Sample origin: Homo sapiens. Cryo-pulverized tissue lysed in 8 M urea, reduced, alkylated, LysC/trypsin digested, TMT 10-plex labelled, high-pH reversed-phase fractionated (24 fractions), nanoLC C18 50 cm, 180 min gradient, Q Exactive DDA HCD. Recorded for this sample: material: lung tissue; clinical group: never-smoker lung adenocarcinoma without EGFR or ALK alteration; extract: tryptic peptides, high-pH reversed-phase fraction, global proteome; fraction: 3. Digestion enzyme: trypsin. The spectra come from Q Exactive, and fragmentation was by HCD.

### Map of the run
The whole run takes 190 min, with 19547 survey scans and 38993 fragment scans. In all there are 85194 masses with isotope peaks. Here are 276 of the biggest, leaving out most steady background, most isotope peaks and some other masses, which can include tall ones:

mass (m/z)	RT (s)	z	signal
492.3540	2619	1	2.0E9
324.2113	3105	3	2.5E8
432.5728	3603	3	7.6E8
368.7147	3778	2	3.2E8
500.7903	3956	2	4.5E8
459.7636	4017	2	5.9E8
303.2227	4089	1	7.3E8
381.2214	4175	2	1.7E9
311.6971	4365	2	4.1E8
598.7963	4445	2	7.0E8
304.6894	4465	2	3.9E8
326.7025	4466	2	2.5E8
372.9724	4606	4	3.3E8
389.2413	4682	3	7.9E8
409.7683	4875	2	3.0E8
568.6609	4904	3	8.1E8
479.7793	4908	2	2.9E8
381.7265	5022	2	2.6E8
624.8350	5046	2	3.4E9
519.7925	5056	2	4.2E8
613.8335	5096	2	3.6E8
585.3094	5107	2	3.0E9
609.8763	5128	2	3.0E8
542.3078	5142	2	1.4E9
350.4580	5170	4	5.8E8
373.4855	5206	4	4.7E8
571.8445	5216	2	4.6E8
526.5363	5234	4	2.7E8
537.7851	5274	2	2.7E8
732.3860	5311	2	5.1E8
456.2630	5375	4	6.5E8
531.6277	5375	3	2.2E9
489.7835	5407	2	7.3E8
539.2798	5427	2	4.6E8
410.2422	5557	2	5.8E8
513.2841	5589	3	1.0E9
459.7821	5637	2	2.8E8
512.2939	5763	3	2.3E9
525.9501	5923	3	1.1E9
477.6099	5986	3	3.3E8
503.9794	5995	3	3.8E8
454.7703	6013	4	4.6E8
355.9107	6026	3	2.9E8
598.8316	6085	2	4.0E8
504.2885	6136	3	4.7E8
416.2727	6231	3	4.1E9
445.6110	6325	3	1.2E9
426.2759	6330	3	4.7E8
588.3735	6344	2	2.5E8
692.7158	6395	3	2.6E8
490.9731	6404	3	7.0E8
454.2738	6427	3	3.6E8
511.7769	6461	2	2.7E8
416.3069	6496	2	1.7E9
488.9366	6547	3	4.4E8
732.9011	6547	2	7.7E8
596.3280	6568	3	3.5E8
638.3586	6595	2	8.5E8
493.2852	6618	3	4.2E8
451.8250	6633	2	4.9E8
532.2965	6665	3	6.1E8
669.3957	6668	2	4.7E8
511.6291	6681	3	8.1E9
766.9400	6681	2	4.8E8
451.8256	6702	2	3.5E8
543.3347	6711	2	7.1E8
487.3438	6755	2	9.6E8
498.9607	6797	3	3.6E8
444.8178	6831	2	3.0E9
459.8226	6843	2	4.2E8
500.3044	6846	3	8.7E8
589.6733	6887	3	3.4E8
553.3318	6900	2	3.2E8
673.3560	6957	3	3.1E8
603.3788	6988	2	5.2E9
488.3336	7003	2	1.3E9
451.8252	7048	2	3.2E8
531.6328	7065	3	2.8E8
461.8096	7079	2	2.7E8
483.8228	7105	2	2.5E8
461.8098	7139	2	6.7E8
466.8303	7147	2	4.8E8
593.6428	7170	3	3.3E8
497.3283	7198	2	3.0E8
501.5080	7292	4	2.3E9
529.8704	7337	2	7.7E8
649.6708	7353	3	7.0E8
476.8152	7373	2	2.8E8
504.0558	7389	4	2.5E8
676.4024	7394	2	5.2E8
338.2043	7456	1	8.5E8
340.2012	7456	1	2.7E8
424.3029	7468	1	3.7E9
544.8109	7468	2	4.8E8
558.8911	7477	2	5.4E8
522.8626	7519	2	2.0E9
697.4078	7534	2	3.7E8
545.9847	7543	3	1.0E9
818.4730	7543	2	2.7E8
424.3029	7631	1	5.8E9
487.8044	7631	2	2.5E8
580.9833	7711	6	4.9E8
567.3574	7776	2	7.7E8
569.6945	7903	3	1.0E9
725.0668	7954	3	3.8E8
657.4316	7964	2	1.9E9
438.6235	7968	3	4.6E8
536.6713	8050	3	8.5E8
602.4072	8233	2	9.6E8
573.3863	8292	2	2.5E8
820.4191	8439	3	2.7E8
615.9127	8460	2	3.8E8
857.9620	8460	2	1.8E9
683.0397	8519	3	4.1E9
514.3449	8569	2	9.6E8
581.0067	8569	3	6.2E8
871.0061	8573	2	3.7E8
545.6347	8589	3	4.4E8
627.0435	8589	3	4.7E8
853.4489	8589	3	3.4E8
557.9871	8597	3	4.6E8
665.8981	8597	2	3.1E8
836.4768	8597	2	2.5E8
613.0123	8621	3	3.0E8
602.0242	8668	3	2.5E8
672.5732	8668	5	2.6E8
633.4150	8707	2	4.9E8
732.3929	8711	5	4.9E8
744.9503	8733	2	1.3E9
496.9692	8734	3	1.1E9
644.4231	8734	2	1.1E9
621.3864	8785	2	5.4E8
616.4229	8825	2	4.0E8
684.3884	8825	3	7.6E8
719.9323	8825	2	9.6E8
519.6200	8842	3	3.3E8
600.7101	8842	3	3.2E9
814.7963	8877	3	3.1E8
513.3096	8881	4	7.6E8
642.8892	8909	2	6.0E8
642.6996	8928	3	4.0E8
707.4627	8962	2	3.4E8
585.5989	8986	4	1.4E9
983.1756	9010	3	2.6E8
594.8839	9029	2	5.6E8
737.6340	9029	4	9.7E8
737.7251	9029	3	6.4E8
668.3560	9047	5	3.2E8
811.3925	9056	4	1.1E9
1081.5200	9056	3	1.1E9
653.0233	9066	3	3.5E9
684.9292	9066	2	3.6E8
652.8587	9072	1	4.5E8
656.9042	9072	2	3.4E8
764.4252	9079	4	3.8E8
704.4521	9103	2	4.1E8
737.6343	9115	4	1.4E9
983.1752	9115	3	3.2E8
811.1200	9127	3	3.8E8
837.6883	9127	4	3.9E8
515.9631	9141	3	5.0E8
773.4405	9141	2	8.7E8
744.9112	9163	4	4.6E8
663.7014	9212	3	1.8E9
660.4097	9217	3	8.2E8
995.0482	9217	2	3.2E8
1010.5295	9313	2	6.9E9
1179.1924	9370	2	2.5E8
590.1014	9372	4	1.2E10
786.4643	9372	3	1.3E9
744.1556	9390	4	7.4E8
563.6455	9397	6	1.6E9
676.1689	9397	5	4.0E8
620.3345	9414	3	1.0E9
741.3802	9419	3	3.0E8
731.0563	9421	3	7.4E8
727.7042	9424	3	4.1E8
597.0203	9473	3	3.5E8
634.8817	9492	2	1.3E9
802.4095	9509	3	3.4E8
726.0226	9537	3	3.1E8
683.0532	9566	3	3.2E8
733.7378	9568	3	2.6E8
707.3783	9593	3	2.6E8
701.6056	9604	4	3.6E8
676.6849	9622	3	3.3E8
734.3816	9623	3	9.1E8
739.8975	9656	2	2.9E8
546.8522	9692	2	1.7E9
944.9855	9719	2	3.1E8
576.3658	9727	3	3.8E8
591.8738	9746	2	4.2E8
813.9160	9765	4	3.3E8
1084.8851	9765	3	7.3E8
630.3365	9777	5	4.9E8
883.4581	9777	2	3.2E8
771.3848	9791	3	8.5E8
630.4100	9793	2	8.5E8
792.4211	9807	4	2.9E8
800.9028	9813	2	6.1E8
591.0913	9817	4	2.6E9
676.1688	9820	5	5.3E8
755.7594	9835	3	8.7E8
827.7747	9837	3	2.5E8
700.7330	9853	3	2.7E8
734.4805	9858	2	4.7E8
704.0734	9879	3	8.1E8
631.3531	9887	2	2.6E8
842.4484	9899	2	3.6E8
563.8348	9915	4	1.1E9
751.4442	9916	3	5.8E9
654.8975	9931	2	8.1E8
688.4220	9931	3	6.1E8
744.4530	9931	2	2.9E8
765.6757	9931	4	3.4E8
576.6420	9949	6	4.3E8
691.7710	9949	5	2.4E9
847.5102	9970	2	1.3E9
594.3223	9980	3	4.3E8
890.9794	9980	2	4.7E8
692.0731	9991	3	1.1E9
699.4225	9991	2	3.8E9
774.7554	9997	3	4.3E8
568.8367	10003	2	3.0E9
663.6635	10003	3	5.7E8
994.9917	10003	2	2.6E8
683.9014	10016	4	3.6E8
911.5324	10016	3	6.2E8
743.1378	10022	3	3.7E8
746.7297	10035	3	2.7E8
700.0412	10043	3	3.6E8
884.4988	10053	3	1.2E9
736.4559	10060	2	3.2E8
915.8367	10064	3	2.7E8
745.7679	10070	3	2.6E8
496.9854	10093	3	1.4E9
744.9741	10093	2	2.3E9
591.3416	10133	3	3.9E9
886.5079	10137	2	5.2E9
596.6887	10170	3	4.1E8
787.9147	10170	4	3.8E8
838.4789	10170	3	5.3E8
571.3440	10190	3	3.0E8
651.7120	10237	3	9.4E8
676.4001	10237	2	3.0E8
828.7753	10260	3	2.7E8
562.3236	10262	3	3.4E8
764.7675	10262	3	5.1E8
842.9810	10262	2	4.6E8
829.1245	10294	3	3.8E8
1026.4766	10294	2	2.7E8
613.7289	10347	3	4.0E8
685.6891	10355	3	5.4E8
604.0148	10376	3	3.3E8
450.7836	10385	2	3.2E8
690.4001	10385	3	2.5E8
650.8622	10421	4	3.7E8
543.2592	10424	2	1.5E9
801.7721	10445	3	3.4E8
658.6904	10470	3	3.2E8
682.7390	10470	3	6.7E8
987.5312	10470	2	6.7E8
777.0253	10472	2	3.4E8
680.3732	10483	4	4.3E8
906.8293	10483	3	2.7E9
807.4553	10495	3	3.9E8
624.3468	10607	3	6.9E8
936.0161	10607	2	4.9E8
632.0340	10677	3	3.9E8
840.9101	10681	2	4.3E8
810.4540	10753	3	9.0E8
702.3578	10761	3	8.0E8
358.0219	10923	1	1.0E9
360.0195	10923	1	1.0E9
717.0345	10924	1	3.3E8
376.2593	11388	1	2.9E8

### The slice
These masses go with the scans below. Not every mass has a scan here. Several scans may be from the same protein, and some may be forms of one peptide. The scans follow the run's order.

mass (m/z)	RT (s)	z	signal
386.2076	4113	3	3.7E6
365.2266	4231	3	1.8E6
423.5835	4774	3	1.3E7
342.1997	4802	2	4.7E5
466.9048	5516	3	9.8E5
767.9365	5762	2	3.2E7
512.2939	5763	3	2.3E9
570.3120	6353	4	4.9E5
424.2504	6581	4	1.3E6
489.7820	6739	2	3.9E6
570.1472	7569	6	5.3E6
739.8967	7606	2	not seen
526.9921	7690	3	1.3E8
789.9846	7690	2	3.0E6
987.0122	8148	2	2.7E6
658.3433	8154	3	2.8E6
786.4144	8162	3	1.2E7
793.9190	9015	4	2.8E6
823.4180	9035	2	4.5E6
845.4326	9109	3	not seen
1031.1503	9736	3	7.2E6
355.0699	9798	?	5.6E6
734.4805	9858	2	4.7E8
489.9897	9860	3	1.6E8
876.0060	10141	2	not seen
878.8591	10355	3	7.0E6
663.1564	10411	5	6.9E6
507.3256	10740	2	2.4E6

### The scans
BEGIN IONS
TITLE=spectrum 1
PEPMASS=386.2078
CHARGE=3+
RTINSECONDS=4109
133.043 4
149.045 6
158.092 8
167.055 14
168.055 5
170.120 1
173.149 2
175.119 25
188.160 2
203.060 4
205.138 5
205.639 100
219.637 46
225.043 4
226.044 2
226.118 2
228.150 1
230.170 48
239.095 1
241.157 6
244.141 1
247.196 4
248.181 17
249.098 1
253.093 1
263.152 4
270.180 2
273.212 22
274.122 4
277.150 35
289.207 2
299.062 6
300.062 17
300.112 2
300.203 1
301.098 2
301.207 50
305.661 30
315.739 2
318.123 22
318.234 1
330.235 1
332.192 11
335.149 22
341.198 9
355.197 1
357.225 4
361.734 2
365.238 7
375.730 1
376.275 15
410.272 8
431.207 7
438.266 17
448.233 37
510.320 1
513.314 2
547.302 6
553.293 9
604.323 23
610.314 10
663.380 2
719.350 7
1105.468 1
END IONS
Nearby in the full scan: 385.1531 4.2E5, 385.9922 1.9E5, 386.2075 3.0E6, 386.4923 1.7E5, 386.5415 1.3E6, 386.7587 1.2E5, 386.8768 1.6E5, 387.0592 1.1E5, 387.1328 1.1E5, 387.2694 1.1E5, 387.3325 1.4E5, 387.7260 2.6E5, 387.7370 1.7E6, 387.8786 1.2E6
Sequences that fit:
* (+229.16)-AHDGVLC(+57.02)R	99%
Protein: Notchless protein homolog 1 (NLE1, Q9NVX2)
Peak annotations:
- y1, 175.12
- y2, 335.15
- y3, 448.23
- y4, 547.30
- y5, 604.32
- y6, 719.35
- b1, 301.21
- b2, 438.27
- b2(2+), 219.64
- b3, 553.29
- b3(2+), 277.15
- b4, 610.31
- b4(2+), 305.66
- b5(2+), 355.20
- y1-NH3, 158.09
- y2-NH3, 318.12
- y3-NH3, 431.21
- a1, 273.21
- a2, 410.27
- HD internal, 253.09
- GVL internal, 270.18
- LC(+57.02) internal, 274.12
- imm(C(cam)), 133.04
- tag ion, 230.17

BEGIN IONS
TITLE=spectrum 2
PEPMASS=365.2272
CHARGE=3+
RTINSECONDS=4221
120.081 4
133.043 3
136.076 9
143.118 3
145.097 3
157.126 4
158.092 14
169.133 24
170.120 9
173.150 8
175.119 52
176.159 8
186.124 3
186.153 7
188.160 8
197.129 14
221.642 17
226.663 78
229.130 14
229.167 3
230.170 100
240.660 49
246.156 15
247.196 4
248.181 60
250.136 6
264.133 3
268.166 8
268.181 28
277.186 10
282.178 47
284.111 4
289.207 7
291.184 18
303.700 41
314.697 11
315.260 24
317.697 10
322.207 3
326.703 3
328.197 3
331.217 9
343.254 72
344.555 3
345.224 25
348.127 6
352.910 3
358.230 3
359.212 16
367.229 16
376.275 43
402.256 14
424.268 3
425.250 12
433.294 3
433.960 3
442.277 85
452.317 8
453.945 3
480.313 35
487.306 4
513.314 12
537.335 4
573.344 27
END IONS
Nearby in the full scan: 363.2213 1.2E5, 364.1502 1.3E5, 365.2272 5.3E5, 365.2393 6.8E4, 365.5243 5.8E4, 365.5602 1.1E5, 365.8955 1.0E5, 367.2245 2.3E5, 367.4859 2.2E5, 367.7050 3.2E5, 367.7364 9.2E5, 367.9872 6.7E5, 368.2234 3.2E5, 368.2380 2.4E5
Sequences that fit:
* (+229.16)-LHTAPVAR	99%
Protein: Malonate--CoA ligase ACSF3, mitochondrial (ACSF3, Q4G176)
Peak annotations:
- y1, 175.12
- y2, 246.16
- y3, 345.22
- y4, 442.28
- y4(2+), 221.64
- y5, 513.31
- b1, 343.25
- b2, 480.31
- b2(2+), 240.66
- b3(2+), 291.18
- b4(2+), 326.70
- y1-NH3, 158.09
- y2-NH3, 229.13
- y3-NH3, 328.20
- y4-H2O, 424.27
- y4-NH3, 425.25
- b3-H2O(2+), 282.18
- b4-H2O(2+), 317.70
- a1, 315.26
- a2, 452.32
- PV-CO internal, 169.13
- PV internal, 197.13
- APV internal, 268.17
- tag ion, 230.17

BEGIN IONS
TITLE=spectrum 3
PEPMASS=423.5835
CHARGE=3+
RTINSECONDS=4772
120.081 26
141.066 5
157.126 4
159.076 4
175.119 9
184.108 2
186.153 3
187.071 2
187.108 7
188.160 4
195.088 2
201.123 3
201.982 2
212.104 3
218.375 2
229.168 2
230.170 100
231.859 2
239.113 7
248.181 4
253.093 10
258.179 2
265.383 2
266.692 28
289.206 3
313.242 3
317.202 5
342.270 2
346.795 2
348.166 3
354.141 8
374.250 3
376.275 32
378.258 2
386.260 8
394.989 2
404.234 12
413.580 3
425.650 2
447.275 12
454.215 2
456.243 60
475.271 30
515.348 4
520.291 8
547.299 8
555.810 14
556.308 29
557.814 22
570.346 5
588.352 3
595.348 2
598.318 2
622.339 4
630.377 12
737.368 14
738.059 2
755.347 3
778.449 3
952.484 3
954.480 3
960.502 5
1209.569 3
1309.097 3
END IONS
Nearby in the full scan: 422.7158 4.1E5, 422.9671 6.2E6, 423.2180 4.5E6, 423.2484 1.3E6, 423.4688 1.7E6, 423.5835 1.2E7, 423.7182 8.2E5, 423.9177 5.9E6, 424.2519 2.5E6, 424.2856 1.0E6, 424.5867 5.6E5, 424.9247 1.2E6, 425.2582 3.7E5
Sequences that fit:
* (+229.16)-SSAFDRK(+229.16)	85%
Protein: Trafficking protein particle complex subunit 2 (TRAPPC2, P0DI81)
Peak annotations:
- y1, 376.28
- y2(2+), 266.69
- b1, 317.20
- b2, 404.23
- b3, 475.27
- b4, 622.34
- b5, 737.37
- y2-NH3, 515.35
- y2-NH3(2+), 258.18
- y3-NH3, 630.38
- a1, 289.21
- a3, 447.28
- imm(F), 120.08
- tag ion, 230.17

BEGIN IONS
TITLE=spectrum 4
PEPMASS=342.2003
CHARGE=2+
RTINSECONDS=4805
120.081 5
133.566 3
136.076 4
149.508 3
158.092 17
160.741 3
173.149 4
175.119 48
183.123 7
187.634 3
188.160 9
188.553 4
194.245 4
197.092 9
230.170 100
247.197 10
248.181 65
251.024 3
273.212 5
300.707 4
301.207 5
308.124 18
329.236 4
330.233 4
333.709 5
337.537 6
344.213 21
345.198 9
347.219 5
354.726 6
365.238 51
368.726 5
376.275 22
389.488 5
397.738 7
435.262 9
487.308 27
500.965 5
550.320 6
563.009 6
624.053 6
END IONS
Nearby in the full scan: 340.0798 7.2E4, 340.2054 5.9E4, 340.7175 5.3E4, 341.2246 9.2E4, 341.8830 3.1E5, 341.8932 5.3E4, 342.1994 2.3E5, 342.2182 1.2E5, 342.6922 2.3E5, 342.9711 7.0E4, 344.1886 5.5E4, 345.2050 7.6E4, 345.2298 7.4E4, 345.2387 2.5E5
Sequences that fit: unassigned

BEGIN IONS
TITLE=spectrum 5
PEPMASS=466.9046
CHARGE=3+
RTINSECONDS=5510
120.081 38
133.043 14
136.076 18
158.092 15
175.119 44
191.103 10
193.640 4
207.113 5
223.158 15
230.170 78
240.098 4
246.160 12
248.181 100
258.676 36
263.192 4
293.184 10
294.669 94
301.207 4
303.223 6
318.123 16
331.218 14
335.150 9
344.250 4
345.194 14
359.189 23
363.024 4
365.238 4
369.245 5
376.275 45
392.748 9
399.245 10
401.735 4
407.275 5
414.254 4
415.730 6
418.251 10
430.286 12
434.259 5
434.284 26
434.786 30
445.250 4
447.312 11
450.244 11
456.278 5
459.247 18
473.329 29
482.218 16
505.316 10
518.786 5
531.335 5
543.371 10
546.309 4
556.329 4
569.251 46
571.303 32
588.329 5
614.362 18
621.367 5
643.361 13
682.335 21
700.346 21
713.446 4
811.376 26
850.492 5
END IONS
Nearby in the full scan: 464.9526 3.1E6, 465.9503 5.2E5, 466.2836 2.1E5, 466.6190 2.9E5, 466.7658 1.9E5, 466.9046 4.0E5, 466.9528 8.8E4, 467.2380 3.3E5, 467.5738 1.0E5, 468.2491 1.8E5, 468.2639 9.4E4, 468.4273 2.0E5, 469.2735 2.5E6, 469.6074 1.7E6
Sequences that fit:
* (+229.16)-RSDELSFC(+57.02)R	99%
Protein: 1-phosphatidylinositol 4,5-bisphosphate phosphodiesterase gamma-2 (PLCG2, P16885)
Peak annotations:
- y1, 175.12
- y2, 335.15
- y3, 482.22
- y4, 569.25
- y5, 682.34
- y6, 811.38
- b1(2+), 193.64
- b3, 588.33
- b3(2+), 294.67
- b4(2+), 359.19
- b5(2+), 415.73
- b6(2+), 459.25
- y1-NH3, 158.09
- y2-NH3, 318.12
- b2-NH3, 456.28
- b3-NH3, 571.30
- b4-NH3, 700.35
- b6-H2O(2+), 450.24
- imm(F), 120.08
- imm(C(cam)), 133.04
- tag ion, 230.17

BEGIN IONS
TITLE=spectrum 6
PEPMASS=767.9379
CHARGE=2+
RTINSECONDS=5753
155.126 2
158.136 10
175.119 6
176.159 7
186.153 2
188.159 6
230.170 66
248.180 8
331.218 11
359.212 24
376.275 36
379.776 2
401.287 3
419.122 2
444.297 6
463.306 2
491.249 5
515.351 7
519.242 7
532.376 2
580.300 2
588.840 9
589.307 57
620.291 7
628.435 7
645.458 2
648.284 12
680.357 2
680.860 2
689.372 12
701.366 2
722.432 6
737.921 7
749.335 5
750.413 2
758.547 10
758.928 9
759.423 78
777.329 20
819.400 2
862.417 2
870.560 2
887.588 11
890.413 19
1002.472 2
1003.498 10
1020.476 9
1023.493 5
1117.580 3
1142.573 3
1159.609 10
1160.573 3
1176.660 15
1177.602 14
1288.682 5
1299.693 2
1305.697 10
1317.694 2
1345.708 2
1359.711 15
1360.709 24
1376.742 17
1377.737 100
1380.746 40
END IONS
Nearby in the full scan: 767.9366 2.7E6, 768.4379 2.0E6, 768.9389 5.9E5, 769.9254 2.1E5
Sequences that fit:
* (+229.16)-EC(+57.02)EEIIRK(+229.16)	99%
Protein: Fibrinogen beta chain (FGB, P02675)
Peak annotations:
- y1, 376.28
- y2, 532.38
- y3, 645.46
- y4, 758.55
- y4(2+), 379.78
- y5, 887.59
- y5(2+), 444.30
- y7, 1176.66
- y7(2+), 588.84
- b1, 359.21
- b2, 519.24
- b3, 648.28
- b4, 777.33
- b5, 890.41
- b6, 1003.50
- b7, 1159.61
- b7(2+), 580.30
- y2-NH3, 515.35
- y3-NH3, 628.44
- y5-NH3, 870.56
- b7-NH3, 1142.57
- a1, 331.22
- a2, 491.25
- a3, 620.29
- a4, 749.34
- a5, 862.42
- precursor-H2O(2+), 758.93
- precursor-NH3(2+), 759.42
- C(+57.02)EE internal, 419.12
- tag ion, 230.17

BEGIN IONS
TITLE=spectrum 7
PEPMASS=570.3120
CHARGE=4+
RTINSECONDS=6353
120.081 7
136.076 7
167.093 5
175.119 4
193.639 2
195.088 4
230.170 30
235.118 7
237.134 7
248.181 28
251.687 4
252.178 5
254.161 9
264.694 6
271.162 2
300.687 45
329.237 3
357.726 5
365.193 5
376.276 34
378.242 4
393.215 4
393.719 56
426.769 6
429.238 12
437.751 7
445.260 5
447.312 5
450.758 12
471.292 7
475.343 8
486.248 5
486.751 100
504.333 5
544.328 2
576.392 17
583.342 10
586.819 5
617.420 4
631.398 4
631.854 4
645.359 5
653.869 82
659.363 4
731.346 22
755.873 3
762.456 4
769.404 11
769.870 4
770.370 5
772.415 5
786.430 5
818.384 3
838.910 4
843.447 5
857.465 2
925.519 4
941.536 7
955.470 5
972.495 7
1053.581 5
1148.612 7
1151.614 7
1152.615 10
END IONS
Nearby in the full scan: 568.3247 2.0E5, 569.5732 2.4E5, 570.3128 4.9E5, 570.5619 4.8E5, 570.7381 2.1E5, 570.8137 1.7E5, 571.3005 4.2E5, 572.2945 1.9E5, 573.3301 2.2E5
Sequences that fit:
* (+229.16)-RVDADADPRQYADTVK(+229.16)	99%
Protein: Monocyte differentiation antigen CD14 (CD14, P08571)
Peak annotations:
- y1, 376.28
- y2, 475.34
- y3, 576.39
- y5, 762.46
- y6, 925.52
- y7, 1053.58
- y9(2+), 653.87
- b1(2+), 193.64
- b3(2+), 300.69
- b5, 786.43
- b5(2+), 393.72
- b6, 857.47
- b6(2+), 429.24
- b7, 972.50
- b7(2+), 486.75
- y9-NH3(2+), 645.36
- b3-NH3, 583.34
- b5-NH3, 769.40
- b7-NH3, 955.47
- PR internal, 254.16
- PRQYAD internal, 731.35
- imm(Y), 136.08
- tag ion, 230.17

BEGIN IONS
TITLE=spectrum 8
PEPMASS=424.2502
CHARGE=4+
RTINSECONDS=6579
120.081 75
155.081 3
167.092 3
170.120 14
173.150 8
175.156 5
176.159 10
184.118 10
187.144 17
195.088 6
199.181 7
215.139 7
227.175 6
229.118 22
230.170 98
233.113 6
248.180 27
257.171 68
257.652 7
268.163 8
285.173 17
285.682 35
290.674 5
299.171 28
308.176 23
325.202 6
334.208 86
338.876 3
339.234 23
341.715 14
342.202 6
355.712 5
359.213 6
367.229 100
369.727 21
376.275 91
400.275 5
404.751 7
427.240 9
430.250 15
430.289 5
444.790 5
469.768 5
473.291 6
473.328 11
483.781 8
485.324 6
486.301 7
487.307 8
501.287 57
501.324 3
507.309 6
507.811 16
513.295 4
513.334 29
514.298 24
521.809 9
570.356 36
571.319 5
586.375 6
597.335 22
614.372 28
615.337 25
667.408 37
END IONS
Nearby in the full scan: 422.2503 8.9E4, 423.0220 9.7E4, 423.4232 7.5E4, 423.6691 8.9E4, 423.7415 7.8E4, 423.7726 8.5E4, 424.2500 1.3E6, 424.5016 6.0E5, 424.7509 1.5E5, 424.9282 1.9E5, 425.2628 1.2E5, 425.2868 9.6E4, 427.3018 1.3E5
Sequences that fit:
* (+229.16)-HFTILDAPGHK(+229.16)	99%
Protein: Eukaryotic peptide chain release factor GTP-binding subunit ERF3A (GSPT1, P15170) (or a close relative)
Peak annotations:
- y1, 376.28
- y2, 513.33
- y2(2+), 257.17
- y3, 570.36
- y3(2+), 285.68
- y4, 667.41
- y4(2+), 334.21
- y5(2+), 369.73
- y6(2+), 427.24
- y7(2+), 483.78
- b1, 367.23
- b1(2+), 184.12
- b2, 514.30
- b2(2+), 257.65
- b3(2+), 308.18
- b3-H2O, 597.34
- b3-H2O(2+), 299.17
- b4-H2O(2+), 355.71
- b6-H2O(2+), 469.77
- a1, 339.23
- a2, 486.30
- PG internal, 155.08
- GH-CO internal, 167.09
- TI-CO internal, 187.14
- GH internal, 195.09
- IL-CO internal, 199.18
- TI internal, 215.14
- IL internal, 227.18
- LD internal, 229.12
- ILD internal, 342.20
- imm(F), 120.08
- tag ion, 230.17

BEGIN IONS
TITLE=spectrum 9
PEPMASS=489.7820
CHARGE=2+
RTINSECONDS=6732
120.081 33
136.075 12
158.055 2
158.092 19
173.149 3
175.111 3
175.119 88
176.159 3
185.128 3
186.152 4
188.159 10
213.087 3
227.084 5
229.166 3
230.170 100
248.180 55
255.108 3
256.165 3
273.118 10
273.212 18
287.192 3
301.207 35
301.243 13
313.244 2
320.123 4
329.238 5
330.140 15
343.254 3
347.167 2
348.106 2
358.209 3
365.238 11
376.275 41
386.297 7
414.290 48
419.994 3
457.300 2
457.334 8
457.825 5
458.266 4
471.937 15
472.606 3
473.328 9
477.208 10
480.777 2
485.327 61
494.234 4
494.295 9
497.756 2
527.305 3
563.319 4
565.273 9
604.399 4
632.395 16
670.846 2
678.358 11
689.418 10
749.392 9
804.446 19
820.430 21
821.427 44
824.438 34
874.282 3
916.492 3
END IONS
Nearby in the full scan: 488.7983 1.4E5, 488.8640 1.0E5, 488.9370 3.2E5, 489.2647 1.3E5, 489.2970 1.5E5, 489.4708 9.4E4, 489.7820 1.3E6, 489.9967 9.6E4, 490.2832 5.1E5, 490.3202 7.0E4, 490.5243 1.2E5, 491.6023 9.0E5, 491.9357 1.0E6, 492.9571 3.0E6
Sequences that fit:
* (+229.16)-ALAFGDR	99%
Protein: Malonate--CoA ligase ACSF3, mitochondrial (ACSF3, Q4G176)
Peak annotations:
- y1, 175.12
- y3, 347.17
- y4, 494.23
- y5, 565.27
- y6, 678.36
- b1, 301.21
- b2, 414.29
- b3, 485.33
- b4, 632.40
- b5, 689.42
- b6, 804.45
- y1-NH3, 158.09
- y2-NH3, 273.12
- y3-NH3, 330.14
- y4-NH3, 477.21
- a1, 273.21
- a2, 386.30
- a3, 457.33
- a4, 604.40
- precursor-H2O(2+), 480.78
- LA internal, 185.13
- FGD internal, 320.12
- imm(F), 120.08
- tag ion, 230.17

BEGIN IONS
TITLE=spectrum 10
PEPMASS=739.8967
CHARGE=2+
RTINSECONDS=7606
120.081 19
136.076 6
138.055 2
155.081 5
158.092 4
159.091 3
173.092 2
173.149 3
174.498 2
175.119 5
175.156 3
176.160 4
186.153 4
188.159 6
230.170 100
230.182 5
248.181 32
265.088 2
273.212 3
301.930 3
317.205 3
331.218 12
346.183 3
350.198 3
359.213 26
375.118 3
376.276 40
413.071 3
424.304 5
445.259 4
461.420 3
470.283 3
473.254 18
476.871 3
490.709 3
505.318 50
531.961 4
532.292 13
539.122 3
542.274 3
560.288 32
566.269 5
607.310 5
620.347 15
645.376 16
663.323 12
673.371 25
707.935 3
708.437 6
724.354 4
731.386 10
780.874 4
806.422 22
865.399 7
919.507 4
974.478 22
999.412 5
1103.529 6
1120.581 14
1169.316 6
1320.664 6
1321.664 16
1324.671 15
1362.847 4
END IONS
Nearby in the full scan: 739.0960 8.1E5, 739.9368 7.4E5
Sequences that fit:
* (+229.16)-ENSIWDEK(+229.16)	99%
Protein: 1-phosphatidylinositol 4,5-bisphosphate phosphodiesterase gamma-2 (PLCG2, P16885)
Peak annotations:
- y1, 376.28
- y2, 505.32
- y3, 620.35
- y4, 806.42
- y5, 919.51
- y7, 1120.58
- b1, 359.21
- b2, 473.25
- b3, 560.29
- b4, 673.37
- b6, 974.48
- b7, 1103.53
- b3-H2O, 542.27
- a1, 331.22
- a2, 445.26
- a3, 532.29
- a4, 645.38
- precursor-NH3(2+), 731.39
- imm(W), 159.09
- tag ion, 230.17

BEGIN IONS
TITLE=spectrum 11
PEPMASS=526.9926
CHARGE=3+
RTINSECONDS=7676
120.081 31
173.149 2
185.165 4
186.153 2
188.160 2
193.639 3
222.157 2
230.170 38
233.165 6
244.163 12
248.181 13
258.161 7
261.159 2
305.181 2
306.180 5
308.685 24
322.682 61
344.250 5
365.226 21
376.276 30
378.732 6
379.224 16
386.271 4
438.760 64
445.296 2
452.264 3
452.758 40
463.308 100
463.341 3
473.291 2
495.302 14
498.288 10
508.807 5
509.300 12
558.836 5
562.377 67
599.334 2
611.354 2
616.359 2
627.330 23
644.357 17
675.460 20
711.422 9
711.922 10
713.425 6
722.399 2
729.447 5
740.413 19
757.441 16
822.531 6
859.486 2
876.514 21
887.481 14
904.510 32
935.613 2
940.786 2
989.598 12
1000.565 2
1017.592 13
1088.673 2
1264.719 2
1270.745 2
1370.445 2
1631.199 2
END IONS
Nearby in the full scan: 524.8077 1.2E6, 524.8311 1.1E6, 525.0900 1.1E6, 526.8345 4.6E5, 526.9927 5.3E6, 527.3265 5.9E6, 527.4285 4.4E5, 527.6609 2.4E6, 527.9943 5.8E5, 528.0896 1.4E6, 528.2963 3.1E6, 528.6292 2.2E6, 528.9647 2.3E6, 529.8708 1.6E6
Sequences that fit:
* (+229.16)-REELFIVSK(+229.16)	99%
Protein: Aldo-keto reductase family 1 member B1 (AKR1B1, P15121)
Peak annotations:
- y1, 376.28
- y2, 463.31
- y3, 562.38
- y4, 675.46
- y5, 822.53
- y6, 935.61
- b1, 386.27
- b1(2+), 193.64
- b2(2+), 258.16
- b3, 644.36
- b3(2+), 322.68
- b4, 757.44
- b4(2+), 379.22
- b5, 904.51
- b5(2+), 452.76
- b6, 1017.59
- b6(2+), 509.30
- b7(2+), 558.84
- y2-H2O, 445.30
- b2-NH3, 498.29
- b3-NH3, 627.33
- b4-NH3, 740.41
- b5-NH3, 887.48
- b6-NH3, 1000.57
- a3, 616.36
- a4, 729.45
- a5, 876.51
- a6, 989.60
- LF-CO internal, 233.17
- LF internal, 261.16
- imm(F), 120.08
- tag ion, 230.17

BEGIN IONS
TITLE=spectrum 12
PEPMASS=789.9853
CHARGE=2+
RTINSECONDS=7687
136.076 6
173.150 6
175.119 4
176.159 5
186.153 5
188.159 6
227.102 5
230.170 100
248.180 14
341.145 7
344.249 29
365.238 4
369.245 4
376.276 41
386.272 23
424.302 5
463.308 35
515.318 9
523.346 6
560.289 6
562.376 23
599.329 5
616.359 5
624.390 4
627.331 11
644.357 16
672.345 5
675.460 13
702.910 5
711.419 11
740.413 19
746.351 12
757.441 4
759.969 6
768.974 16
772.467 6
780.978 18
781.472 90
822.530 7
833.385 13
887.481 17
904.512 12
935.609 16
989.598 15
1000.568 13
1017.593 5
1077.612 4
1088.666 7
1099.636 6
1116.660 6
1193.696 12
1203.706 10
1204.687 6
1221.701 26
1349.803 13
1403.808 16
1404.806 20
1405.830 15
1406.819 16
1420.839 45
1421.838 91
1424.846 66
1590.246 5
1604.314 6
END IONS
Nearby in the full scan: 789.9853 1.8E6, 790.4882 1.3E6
The same neutral mass as scan 11, at another charge and at about the same time. Recurring here: scan 11's b5, b6, y1, y2, y3, y4, y5 and y6.
Sequences that fit:
* (+229.16)-REELFIVSK(+229.16)	99%
Protein: Aldo-keto reductase family 1 member B1 (AKR1B1, P15121)
Peak annotations:
- y1, 376.28
- y2, 463.31
- y3, 562.38
- y4, 675.46
- y5, 822.53
- y6, 935.61
- y8, 1193.70
- b1, 386.27
- b2, 515.32
- b3, 644.36
- b4, 757.44
- b5, 904.51
- b6, 1017.59
- b7, 1116.66
- b3-NH3, 627.33
- b4-NH3, 740.41
- b5-NH3, 887.48
- b6-NH3, 1000.57
- b7-NH3, 1099.64
- a3, 616.36
- a6, 989.60
- a7, 1088.67
- precursor-H2O(2+), 780.98
- precursor-NH3(2+), 781.47
- tag ion, 230.17

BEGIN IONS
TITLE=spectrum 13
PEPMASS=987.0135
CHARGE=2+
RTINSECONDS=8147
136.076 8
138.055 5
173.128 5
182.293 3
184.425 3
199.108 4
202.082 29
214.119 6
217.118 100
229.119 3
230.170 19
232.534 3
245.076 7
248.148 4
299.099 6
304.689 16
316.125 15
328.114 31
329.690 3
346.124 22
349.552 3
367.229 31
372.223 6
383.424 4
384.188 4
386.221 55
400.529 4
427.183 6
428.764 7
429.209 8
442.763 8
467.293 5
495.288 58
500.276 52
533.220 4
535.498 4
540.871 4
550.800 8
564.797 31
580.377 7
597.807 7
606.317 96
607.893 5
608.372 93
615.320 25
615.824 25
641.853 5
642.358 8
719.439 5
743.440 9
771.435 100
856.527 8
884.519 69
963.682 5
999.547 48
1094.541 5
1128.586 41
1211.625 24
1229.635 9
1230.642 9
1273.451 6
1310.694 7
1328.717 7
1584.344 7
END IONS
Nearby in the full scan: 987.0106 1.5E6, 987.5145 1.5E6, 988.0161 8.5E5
Sequences that fit:
* (+229.16)-HQLYIDETVNSNIPT	99%
Protein: Fibrinogen beta chain (FGB, P02675)
Peak annotations:
- y2, 217.12
- b1, 367.23
- b2, 495.29
- b3, 608.37
- b4, 771.44
- b5, 884.52
- b6, 999.55
- b7, 1128.59
- b7(2+), 564.80
- b8, 1229.64
- b8(2+), 615.32
- y2-H2O, 199.11
- b8-H2O, 1211.63
- b8-H2O(2+), 606.32
- b9-H2O, 1310.69
- a2, 467.29
- a3, 580.38
- a4, 743.44
- a5, 856.53
- NS internal, 202.08
- VN internal, 214.12
- ID internal, 229.12
- DE internal, 245.08
- NSN internal, 316.13
- DET-H2O internal, 328.11
- DET internal, 346.12
- NSNI internal, 429.21
- imm(Y), 136.08
- tag ion, 230.17
- b8(2+) M+1, 615.82
- b8 M+1, 1230.64

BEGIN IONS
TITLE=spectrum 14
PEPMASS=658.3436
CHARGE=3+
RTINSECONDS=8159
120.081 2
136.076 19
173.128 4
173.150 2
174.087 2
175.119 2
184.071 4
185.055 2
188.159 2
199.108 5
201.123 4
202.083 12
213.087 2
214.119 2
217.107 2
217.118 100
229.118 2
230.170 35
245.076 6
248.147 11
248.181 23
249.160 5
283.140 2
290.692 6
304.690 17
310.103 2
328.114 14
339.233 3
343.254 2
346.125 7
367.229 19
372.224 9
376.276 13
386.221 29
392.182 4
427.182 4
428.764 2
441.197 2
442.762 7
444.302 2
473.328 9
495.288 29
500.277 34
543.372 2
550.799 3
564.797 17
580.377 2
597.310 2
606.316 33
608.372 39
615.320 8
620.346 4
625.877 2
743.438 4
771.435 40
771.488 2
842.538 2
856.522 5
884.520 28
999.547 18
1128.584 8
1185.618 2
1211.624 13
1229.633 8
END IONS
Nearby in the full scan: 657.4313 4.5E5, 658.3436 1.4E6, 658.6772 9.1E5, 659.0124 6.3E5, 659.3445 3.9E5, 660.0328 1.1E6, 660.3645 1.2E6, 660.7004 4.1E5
Same neutral mass as scan 13, at another charge and at about the same time. Recurring here: that scan's b4, b5, b6, b7, b7(2+), b8, b8(2+) and y2.
Sequences that fit:
* (+229.16)-HQLYIDETVNSNIPT	99%
Protein: Fibrinogen beta chain (FGB, P02675)
Peak annotations:
- y2, 217.12
- b1, 367.23
- b2, 495.29
- b2(2+), 248.15
- b3, 608.37
- b3(2+), 304.69
- b4, 771.44
- b4(2+), 386.22
- b5, 884.52
- b5(2+), 442.76
- b6, 999.55
- b6(2+), 500.28
- b7, 1128.58
- b7(2+), 564.80
- b8, 1229.63
- b8(2+), 615.32
- y2-H2O, 199.11
- b8-H2O, 1211.62
- b8-H2O(2+), 606.32
- a1, 339.23
- a3, 580.38
- a4, 743.44
- a5, 856.52
- TV-CO internal, 173.13
- NS-CO internal, 174.09
- NS-H2O internal, 184.07
- TV internal, 201.12
- NS internal, 202.08
- VN internal, 214.12
- ID internal, 229.12
- DE internal, 245.08
- DET-H2O internal, 328.11
- DET internal, 346.13
- YID internal, 392.18
- imm(Y), 136.08
- tag ion, 230.17

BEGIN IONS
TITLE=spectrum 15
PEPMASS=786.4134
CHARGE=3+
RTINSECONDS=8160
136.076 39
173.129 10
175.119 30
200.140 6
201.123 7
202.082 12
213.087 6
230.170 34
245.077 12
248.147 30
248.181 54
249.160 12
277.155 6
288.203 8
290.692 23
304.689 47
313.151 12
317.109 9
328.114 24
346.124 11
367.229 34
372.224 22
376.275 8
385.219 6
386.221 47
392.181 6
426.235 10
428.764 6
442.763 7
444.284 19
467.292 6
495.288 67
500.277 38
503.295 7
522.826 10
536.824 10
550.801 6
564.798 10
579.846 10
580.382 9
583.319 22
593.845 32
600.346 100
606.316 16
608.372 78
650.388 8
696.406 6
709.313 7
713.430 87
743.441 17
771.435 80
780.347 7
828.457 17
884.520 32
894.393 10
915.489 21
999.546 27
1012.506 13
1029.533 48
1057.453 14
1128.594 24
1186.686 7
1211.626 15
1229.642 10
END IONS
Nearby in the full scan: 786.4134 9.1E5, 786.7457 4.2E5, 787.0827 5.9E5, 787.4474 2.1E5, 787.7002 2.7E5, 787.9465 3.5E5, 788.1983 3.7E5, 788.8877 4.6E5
Compared with scan 13, the neutral mass is about 384.21 Da heavier. Shared peaks include that scan's b2, b3, b4, b5, b6, b7, b7(2+) and b8.
Sequences that fit:
* (+229.16)-HQLYIDETVNSN(+0.98)IPTNLR	99%
Protein: Fibrinogen beta chain (FGB, P02675)
Peak annotations:
- y1, 175.12
- y2, 288.20
- y4, 503.30
- y5, 600.35
- y6, 713.43
- y7, 828.46
- y8, 915.49
- y9, 1029.53
- b1, 367.23
- b2, 495.29
- b2(2+), 248.15
- b3, 608.37
- b3(2+), 304.69
- b4, 771.44
- b4(2+), 386.22
- b5, 884.52
- b5(2+), 442.76
- b6, 999.55
- b6(2+), 500.28
- b7, 1128.59
- b7(2+), 564.80
- b8, 1229.64
- y3-NH3, 385.22
- y5-NH3, 583.32
- y6-NH3, 696.41
- y9-NH3, 1012.51
- b8-H2O, 1211.63
- b8-H2O(2+), 606.32
- a2, 467.29
- a3, 580.38
- a4, 743.44
- TV-CO internal, 173.13
- TV internal, 201.12
- NS internal, 202.08
- DE internal, 245.08
- LY-CO internal, 249.16
- LY internal, 277.16
- PTN internal, 313.15
- NSN(+0.98) internal, 317.11
- DET-H2O internal, 328.11
- DET internal, 346.12
- YID internal, 392.18
- IPTN internal, 426.24
- imm(Y), 136.08
- tag ion, 230.17

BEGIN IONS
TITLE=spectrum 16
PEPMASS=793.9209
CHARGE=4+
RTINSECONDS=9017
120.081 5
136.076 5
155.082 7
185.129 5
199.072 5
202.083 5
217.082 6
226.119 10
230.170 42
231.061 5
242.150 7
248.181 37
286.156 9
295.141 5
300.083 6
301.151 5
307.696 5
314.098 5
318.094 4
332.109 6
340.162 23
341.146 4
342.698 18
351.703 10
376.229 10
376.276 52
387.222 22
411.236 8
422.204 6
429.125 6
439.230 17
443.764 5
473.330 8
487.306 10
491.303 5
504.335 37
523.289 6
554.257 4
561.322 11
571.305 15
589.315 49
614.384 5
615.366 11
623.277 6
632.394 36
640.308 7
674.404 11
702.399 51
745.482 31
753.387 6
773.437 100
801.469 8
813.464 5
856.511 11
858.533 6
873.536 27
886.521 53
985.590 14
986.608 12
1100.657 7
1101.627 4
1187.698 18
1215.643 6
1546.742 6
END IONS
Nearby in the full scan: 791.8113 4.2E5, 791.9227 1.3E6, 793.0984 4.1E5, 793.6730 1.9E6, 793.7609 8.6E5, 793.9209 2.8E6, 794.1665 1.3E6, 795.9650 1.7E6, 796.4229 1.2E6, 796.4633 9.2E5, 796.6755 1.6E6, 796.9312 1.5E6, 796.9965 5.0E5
Sequences that fit:
* (+229.16)-SNGTIALVDDSEDPGANVSNIQLQQK(+229.16) with an M+1 precursor	99%
Protein: Coiled-coil domain-containing protein 91 (CCDC91, Q7Z6B0)
Peak annotations:
- y1, 376.28
- y2, 504.34
- y3, 632.39
- y4, 745.48
- y5, 873.54
- y7, 1100.66
- y8, 1187.70
- y13(2+), 813.46
- b4, 589.32
- b5, 702.40
- b6, 773.44
- b7, 886.52
- b8, 985.59
- b10, 1215.64
- b13, 1546.74
- y2-NH3, 487.31
- y3-H2O, 614.38
- y3-NH3, 615.37
- y5-NH3, 856.51
- b4-H2O, 571.31
- a4, 561.32
- a5, 674.40
- PG internal, 155.08
- IA internal, 185.13
- SE-H2O internal, 199.07
- SN internal, 202.08
- SE internal, 217.08
- PGA internal, 226.12
- DD internal, 231.06
- IQ internal, 242.15
- DDS-H2O internal, 300.08
- NVS internal, 301.15
- DSE-H2O internal, 314.10
- DDS internal, 318.09
- DSE internal, 332.11
- PGAN internal, 340.16
- DPGA internal, 341.15
- PGANV internal, 439.23
- tag ion, 230.17

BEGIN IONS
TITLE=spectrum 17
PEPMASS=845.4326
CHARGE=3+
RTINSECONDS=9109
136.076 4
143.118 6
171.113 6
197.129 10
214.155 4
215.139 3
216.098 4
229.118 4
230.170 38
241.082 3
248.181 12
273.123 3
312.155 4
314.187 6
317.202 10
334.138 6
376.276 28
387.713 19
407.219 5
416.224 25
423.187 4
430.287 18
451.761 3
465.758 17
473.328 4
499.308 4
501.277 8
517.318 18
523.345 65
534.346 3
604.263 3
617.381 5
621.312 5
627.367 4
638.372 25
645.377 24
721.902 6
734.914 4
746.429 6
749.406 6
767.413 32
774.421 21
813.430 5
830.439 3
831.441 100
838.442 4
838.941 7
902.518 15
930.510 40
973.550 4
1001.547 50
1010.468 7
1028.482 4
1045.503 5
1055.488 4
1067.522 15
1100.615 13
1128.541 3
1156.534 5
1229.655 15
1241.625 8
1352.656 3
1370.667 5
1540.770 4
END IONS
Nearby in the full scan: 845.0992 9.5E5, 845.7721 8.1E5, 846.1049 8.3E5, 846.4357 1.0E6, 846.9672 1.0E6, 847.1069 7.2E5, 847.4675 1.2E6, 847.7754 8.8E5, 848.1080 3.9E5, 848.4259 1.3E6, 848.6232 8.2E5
Sequences that fit:
* (+229.16)-SLSQEGVAVEIM(+15.99)DYEDFK(+229.16)	99%
Protein: DNA dC->dU-editing enzyme APOBEC-3C (APOBEC3C, Q9NRW3)
Peak annotations:
- y1, 376.28
- y2, 523.35
- y3, 638.37
- y4, 767.41
- y6, 1045.50
- b1, 317.20
- b2, 430.29
- b3, 517.32
- b4, 645.38
- b5, 774.42
- b6, 831.44
- b7, 930.51
- b8, 1001.55
- b9, 1100.62
- b10, 1229.66
- y4-H2O, 749.41
- y6-NH3, 1028.48
- y7-CH4SO, 1128.54
- y8-CH4SO, 1241.63
- y9-CH4SO, 1370.67
- y11-CH4SO, 1540.77
- b3-H2O, 499.31
- b4-H2O, 627.37
- b6-H2O, 813.43
- a4, 617.38
- a5, 746.43
- a7, 902.52
- a8, 973.55
- VA-CO internal, 143.12
- VA internal, 171.11
- SQ internal, 216.10
- VE internal, 229.12
- imm(Y), 136.08
- tag ion, 230.17

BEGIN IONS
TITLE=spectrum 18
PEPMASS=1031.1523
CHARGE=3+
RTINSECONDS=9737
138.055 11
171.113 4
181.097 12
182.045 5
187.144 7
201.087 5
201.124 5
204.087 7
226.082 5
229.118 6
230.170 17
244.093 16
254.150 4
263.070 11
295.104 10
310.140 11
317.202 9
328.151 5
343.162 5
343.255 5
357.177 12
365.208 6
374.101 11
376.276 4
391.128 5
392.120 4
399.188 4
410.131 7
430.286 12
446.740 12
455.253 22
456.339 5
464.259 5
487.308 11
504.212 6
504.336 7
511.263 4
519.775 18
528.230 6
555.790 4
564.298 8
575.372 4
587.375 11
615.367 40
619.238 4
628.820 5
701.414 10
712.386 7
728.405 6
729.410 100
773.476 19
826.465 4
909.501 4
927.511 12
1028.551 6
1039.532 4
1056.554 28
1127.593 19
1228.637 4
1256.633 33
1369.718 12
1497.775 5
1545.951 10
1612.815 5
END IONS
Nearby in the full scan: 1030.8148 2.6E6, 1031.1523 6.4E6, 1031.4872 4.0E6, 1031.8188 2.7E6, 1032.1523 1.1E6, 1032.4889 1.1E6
Sequences that fit:
* (+229.16)-SLGQNPTEAELQDM(+15.99)INEVDADGNGTID	90%
Protein: Calmodulin-1 (CALM1, P0DP23)
Peak annotations:
- b1, 317.20
- b2, 430.29
- b3, 487.31
- b4, 615.37
- b5, 729.41
- b6, 826.47
- b7, 927.51
- b8, 1056.55
- b9, 1127.59
- b10, 1256.63
- b11, 1369.72
- b12, 1497.78
- b13, 1612.82
- y2-H2O, 229.12
- b5-NH3, 712.39
- b7-H2O, 909.50
- b8-NH3, 1039.53
- a4, 587.38
- a5, 701.41
- a10, 1228.64
- LG internal, 171.11
- EA internal, 201.09
- QD internal, 244.09
- DM(+15.99) internal, 263.07
- PTE-H2O internal, 310.14
- PTE internal, 328.15
- NEV internal, 343.16
- LQD internal, 357.18
- QDM(+15.99) internal, 391.13
- PTEA internal, 399.19
- LQDM(+15.99) internal, 504.21
- PTEAE internal, 528.23
- tag ion, 230.17

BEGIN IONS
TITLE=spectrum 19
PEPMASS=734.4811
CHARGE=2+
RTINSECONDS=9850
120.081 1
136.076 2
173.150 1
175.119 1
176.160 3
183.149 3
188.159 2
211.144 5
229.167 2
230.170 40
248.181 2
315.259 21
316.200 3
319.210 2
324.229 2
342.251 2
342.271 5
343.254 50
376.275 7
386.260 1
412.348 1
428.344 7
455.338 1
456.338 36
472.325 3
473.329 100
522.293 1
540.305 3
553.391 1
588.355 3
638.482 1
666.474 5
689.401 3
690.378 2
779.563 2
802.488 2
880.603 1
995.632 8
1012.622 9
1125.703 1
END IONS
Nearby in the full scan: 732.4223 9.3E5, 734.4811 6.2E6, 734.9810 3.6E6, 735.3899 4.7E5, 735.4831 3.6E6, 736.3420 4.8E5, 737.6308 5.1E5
Sequences that fit:
* (+229.16)-IIPLLTDPK(+229.16)	99%
Protein: Epoxide hydrolase 1 (EPHX1, P07099)
Peak annotations:
- y1, 376.28
- y2, 473.33
- y3, 588.36
- y4, 689.40
- y5, 802.49
- y7, 1012.62
- y8, 1125.70
- b1, 343.25
- b2, 456.34
- b3, 553.39
- b4, 666.47
- b5, 779.56
- b6, 880.60
- b7, 995.63
- a1, 315.26
- a2, 428.34
- a4, 638.48
- IP-CO internal, 183.15
- IP internal, 211.14
- IPL internal, 324.23
- PLLTD internal, 540.31
- tag ion, 230.17

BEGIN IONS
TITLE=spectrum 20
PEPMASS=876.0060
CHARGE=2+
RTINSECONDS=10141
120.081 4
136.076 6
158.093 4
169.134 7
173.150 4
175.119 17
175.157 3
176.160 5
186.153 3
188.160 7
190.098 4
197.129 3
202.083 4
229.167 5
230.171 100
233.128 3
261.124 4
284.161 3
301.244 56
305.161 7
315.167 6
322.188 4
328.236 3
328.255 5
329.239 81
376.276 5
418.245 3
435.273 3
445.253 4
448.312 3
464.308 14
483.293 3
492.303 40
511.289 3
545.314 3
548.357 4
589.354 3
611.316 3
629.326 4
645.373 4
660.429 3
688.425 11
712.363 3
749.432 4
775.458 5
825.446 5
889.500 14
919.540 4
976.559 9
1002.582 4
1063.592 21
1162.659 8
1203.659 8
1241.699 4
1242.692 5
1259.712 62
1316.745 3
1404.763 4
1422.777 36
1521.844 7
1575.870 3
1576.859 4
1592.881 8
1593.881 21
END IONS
Sequences that fit:
* (+229.16)-VYPVSGGLSNLLFR	99%
Protein: Choline/ethanolamine kinase (CHKB, Q9Y259)
Peak annotations:
- y1, 175.12
- y2, 322.19
- y3, 435.27
- y4, 548.36
- y6, 749.43
- y8, 919.54
- y9, 976.56
- y10, 1063.59
- y11, 1162.66
- y12, 1259.71
- y13, 1422.78
- b1, 329.24
- b2, 492.30
- b3, 589.35
- b4, 688.43
- b5, 775.46
- b7, 889.50
- b8, 1002.58
- b10, 1203.66
- b11, 1316.75
- y1-NH3, 158.09
- y2-NH3, 305.16
- y3-NH3, 418.25
- y5-NH3, 645.37
- y12-H2O, 1241.70
- y12-NH3, 1242.69
- y13-H2O, 1404.76
- a1, 301.24
- a2, 464.31
- a4, 660.43
- PV-CO internal, 169.13
- PV internal, 197.13
- SN internal, 202.08
- YP-CO internal, 233.13
- YP internal, 261.12
- PVS internal, 284.16
- LSN internal, 315.17
- PVSGGL internal, 511.29
- imm(F), 120.08
- imm(Y), 136.08
- tag ion, 230.17

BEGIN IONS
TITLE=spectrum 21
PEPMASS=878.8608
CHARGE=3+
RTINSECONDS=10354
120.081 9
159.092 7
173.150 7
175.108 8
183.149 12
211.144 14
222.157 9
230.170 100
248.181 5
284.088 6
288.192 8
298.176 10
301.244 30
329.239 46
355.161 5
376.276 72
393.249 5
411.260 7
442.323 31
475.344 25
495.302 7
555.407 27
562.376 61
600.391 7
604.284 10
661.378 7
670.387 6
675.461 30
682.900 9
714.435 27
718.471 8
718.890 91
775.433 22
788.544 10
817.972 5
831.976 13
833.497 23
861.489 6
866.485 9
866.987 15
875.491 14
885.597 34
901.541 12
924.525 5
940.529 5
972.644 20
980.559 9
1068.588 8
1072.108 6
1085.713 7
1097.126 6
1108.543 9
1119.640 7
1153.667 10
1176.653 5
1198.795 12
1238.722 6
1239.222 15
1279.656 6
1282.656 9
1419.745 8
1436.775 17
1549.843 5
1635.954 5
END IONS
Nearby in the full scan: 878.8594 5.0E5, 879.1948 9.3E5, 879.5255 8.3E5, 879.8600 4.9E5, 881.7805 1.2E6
Sequences that fit:
* (+229.16)-VLIYDRFGQDIISPLLSVK(+229.16)	99%
Protein: Sec1 family domain-containing protein 1 (SCFD1, Q8WVM8)
Peak annotations:
- y1, 376.28
- y2, 475.34
- y3, 562.38
- y4, 675.46
- y5, 788.54
- y6, 885.60
- y8, 1085.71
- y9, 1198.80
- y14(2+), 901.54
- y17(2+), 1097.13
- y18(2+), 1153.67
- b1, 329.24
- b2, 442.32
- b3, 555.41
- b4, 718.47
- b5, 833.50
- b6(2+), 495.30
- b9(2+), 661.38
- b10, 1436.78
- b10(2+), 718.89
- b11(2+), 775.43
- b12(2+), 831.98
- b13(2+), 875.49
- b15(2+), 980.56
- b7-NH3, 1119.64
- b8-NH3, 1176.65
- b10-NH3, 1419.75
- b13-H2O(2+), 866.49
- b17-NH3(2+), 1072.11
- a1, 301.24
- PL-CO internal, 183.15
- PL internal, 211.14
- ISP internal, 298.18
- IISP internal, 411.26
- imm(F), 120.08
- tag ion, 230.17
- b13-H2O(2+) M+1, 866.99

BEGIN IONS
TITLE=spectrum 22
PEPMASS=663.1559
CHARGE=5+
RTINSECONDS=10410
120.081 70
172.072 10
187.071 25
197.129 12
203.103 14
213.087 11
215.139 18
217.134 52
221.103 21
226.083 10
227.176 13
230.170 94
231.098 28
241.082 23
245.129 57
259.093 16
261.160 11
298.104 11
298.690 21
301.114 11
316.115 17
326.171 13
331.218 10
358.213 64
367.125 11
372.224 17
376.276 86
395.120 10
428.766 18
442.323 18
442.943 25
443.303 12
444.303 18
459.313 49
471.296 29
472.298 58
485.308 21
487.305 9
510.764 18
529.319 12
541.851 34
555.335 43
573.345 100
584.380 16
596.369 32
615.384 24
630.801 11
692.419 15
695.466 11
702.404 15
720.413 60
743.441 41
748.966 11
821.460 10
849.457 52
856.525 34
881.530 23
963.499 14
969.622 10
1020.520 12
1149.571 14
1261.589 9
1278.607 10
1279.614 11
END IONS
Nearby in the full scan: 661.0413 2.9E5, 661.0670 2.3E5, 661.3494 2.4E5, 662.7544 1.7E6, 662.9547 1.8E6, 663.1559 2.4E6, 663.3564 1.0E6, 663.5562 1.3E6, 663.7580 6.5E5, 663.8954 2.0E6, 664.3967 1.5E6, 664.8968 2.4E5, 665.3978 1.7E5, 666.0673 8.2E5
Sequences that fit:
* (+229.16)-EITFENGEELTEEGLPFLILFHM(+15.99)K(+229.16) with an M+1 precursor	85%
Protein: Endoplasmic reticulum resident protein 44 (ERP44, Q9BS26)
Peak annotations:
- y1, 376.28
- b2, 472.30
- b3, 573.35
- b4, 720.41
- b5, 849.46
- b6, 963.50
- b7, 1020.52
- b8, 1149.57
- b9, 1278.61
- y2-CH4SO, 459.31
- y3-CH4SO, 596.37
- y4-CH4SO, 743.44
- y5-CH4SO, 856.53
- b3-H2O, 555.34
- b4-H2O, 702.40
- b9-NH3, 1261.59
- a1, 331.22
- a2, 444.30
- a4, 692.42
- a5, 821.46
- GEE-H2O internal, 298.10
- ENG internal, 301.11
- GEE internal, 316.12
- LPF internal, 358.21
- LPFL internal, 471.30
- PFLIL internal, 584.38
- imm(F), 120.08
- tag ion, 230.17
- b9 M+1, 1279.61

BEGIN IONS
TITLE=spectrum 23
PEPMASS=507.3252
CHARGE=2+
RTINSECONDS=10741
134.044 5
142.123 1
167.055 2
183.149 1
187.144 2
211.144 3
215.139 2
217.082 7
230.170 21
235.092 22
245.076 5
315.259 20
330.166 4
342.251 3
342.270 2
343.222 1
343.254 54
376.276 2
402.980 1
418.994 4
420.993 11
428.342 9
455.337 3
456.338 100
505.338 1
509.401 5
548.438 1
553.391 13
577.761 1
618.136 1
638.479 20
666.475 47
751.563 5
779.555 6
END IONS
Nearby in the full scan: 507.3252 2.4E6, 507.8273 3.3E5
Sequences that fit:
* (+229.16)-IIPLLTD	50%
* (+229.16)-LLPLLTD	50%
Protein: Epoxide hydrolase 1 (EPHX1, P07099) (or a close relative)
Peak annotations under the best match:
- y1, 134.04
- y2, 235.09
- b1, 343.25
- b2, 456.34
- b3, 553.39
- b4, 666.48
- b5, 779.56
- y2-H2O, 217.08
- y3-H2O, 330.17
- a1, 315.26
- a2, 428.34
- a4, 638.48
- a5, 751.56
- IP-CO internal, 183.15
- LT-CO internal, 187.14
- IP internal, 211.14
- LT internal, 215.14
- tag ion, 230.17

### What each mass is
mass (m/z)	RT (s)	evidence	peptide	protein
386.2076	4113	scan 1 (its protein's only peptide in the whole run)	(+229.16)-AHDGVLC(+57.02)R	NLE1 (rests on one peptide)
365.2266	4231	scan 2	(+229.16)-LHTAPVAR	ACSF3
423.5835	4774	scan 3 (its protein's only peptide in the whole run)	(+229.16)-SSAFDRK(+229.16)	TRAPPC2 (rests on one peptide)
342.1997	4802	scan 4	unknown	-
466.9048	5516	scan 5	(+229.16)-RSDELSFC(+57.02)R	PLCG2
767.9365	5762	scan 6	(+229.16)-EC(+57.02)EEIIRK(+229.16)	FGB
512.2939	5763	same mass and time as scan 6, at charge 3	(+229.16)-EC(+57.02)EEIIRK(+229.16)	FGB
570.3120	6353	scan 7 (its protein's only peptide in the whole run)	(+229.16)-RVDADADPRQYADTVK(+229.16)	CD14 (rests on one peptide)
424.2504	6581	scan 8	(+229.16)-HFTILDAPGHK(+229.16)	GSPT1 (or a close relative)
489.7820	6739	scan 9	(+229.16)-ALAFGDR	ACSF3
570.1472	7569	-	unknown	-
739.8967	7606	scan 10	(+229.16)-ENSIWDEK(+229.16)	PLCG2
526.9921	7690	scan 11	(+229.16)-REELFIVSK(+229.16)	AKR1B1
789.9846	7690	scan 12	(+229.16)-REELFIVSK(+229.16)	AKR1B1
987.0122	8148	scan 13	(+229.16)-HQLYIDETVNSNIPT	FGB
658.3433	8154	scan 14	(+229.16)-HQLYIDETVNSNIPT	FGB
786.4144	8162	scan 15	(+229.16)-HQLYIDETVNSN(+0.98)IPTNLR	FGB
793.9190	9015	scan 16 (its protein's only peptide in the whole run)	(+229.16)-SNGTIALVDDSEDPGANVSNIQLQQK(+229.16) with an M+1 precursor	CCDC91 (rests on one peptide)
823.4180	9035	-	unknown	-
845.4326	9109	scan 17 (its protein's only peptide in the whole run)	(+229.16)-SLSQEGVAVEIM(+15.99)DYEDFK(+229.16)	APOBEC3C (rests on one peptide)
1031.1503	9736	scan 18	(+229.16)-SLGQNPTEAELQDM(+15.99)INEVDADGNGTID	CALM1
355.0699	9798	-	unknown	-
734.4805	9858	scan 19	(+229.16)-IIPLLTDPK(+229.16)	EPHX1
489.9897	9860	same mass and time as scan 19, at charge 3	(+229.16)-IIPLLTDPK(+229.16)	EPHX1
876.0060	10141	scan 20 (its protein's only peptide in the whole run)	(+229.16)-VYPVSGGLSNLLFR	CHKB (rests on one peptide)
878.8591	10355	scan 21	(+229.16)-VLIYDRFGQDIISPLLSVK(+229.16)	SCFD1
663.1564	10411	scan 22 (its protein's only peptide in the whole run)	(+229.16)-EITFENGEELTEEGLPFLILFHM(+15.99)K(+229.16) with an M+1 precursor	ERP44 (rests on one peptide)
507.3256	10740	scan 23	(+229.16)-IIPLLTD (I or L uncertain)	EPHX1 (or a close relative)

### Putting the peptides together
- Scans 2 and 9: 2 peptides of Malonate--CoA ligase ACSF3, mitochondrial (ACSF3, Q4G176). These scans cover residues 32-39 and 50-56 of its 576 residues.
- Scans 5 and 10: 2 peptides of 1-phosphatidylinositol 4,5-bisphosphate phosphodiesterase gamma-2 (PLCG2, P16885). These scans cover residues 298-305 and 784-792 of its 1265 residues.
- Scans 6, 13, 14 and 15: 3 peptides of Fibrinogen beta chain (FGB, P02675). These scans cover residues 179-196 and 240-247 of its 491 residues.
- Scans 19 and 23: 2 peptides of Epoxide hydrolase 1 (EPHX1, P07099). These scans cover residues 160-168 of its 455 residues. 1 of the peptides could also come from a close relative.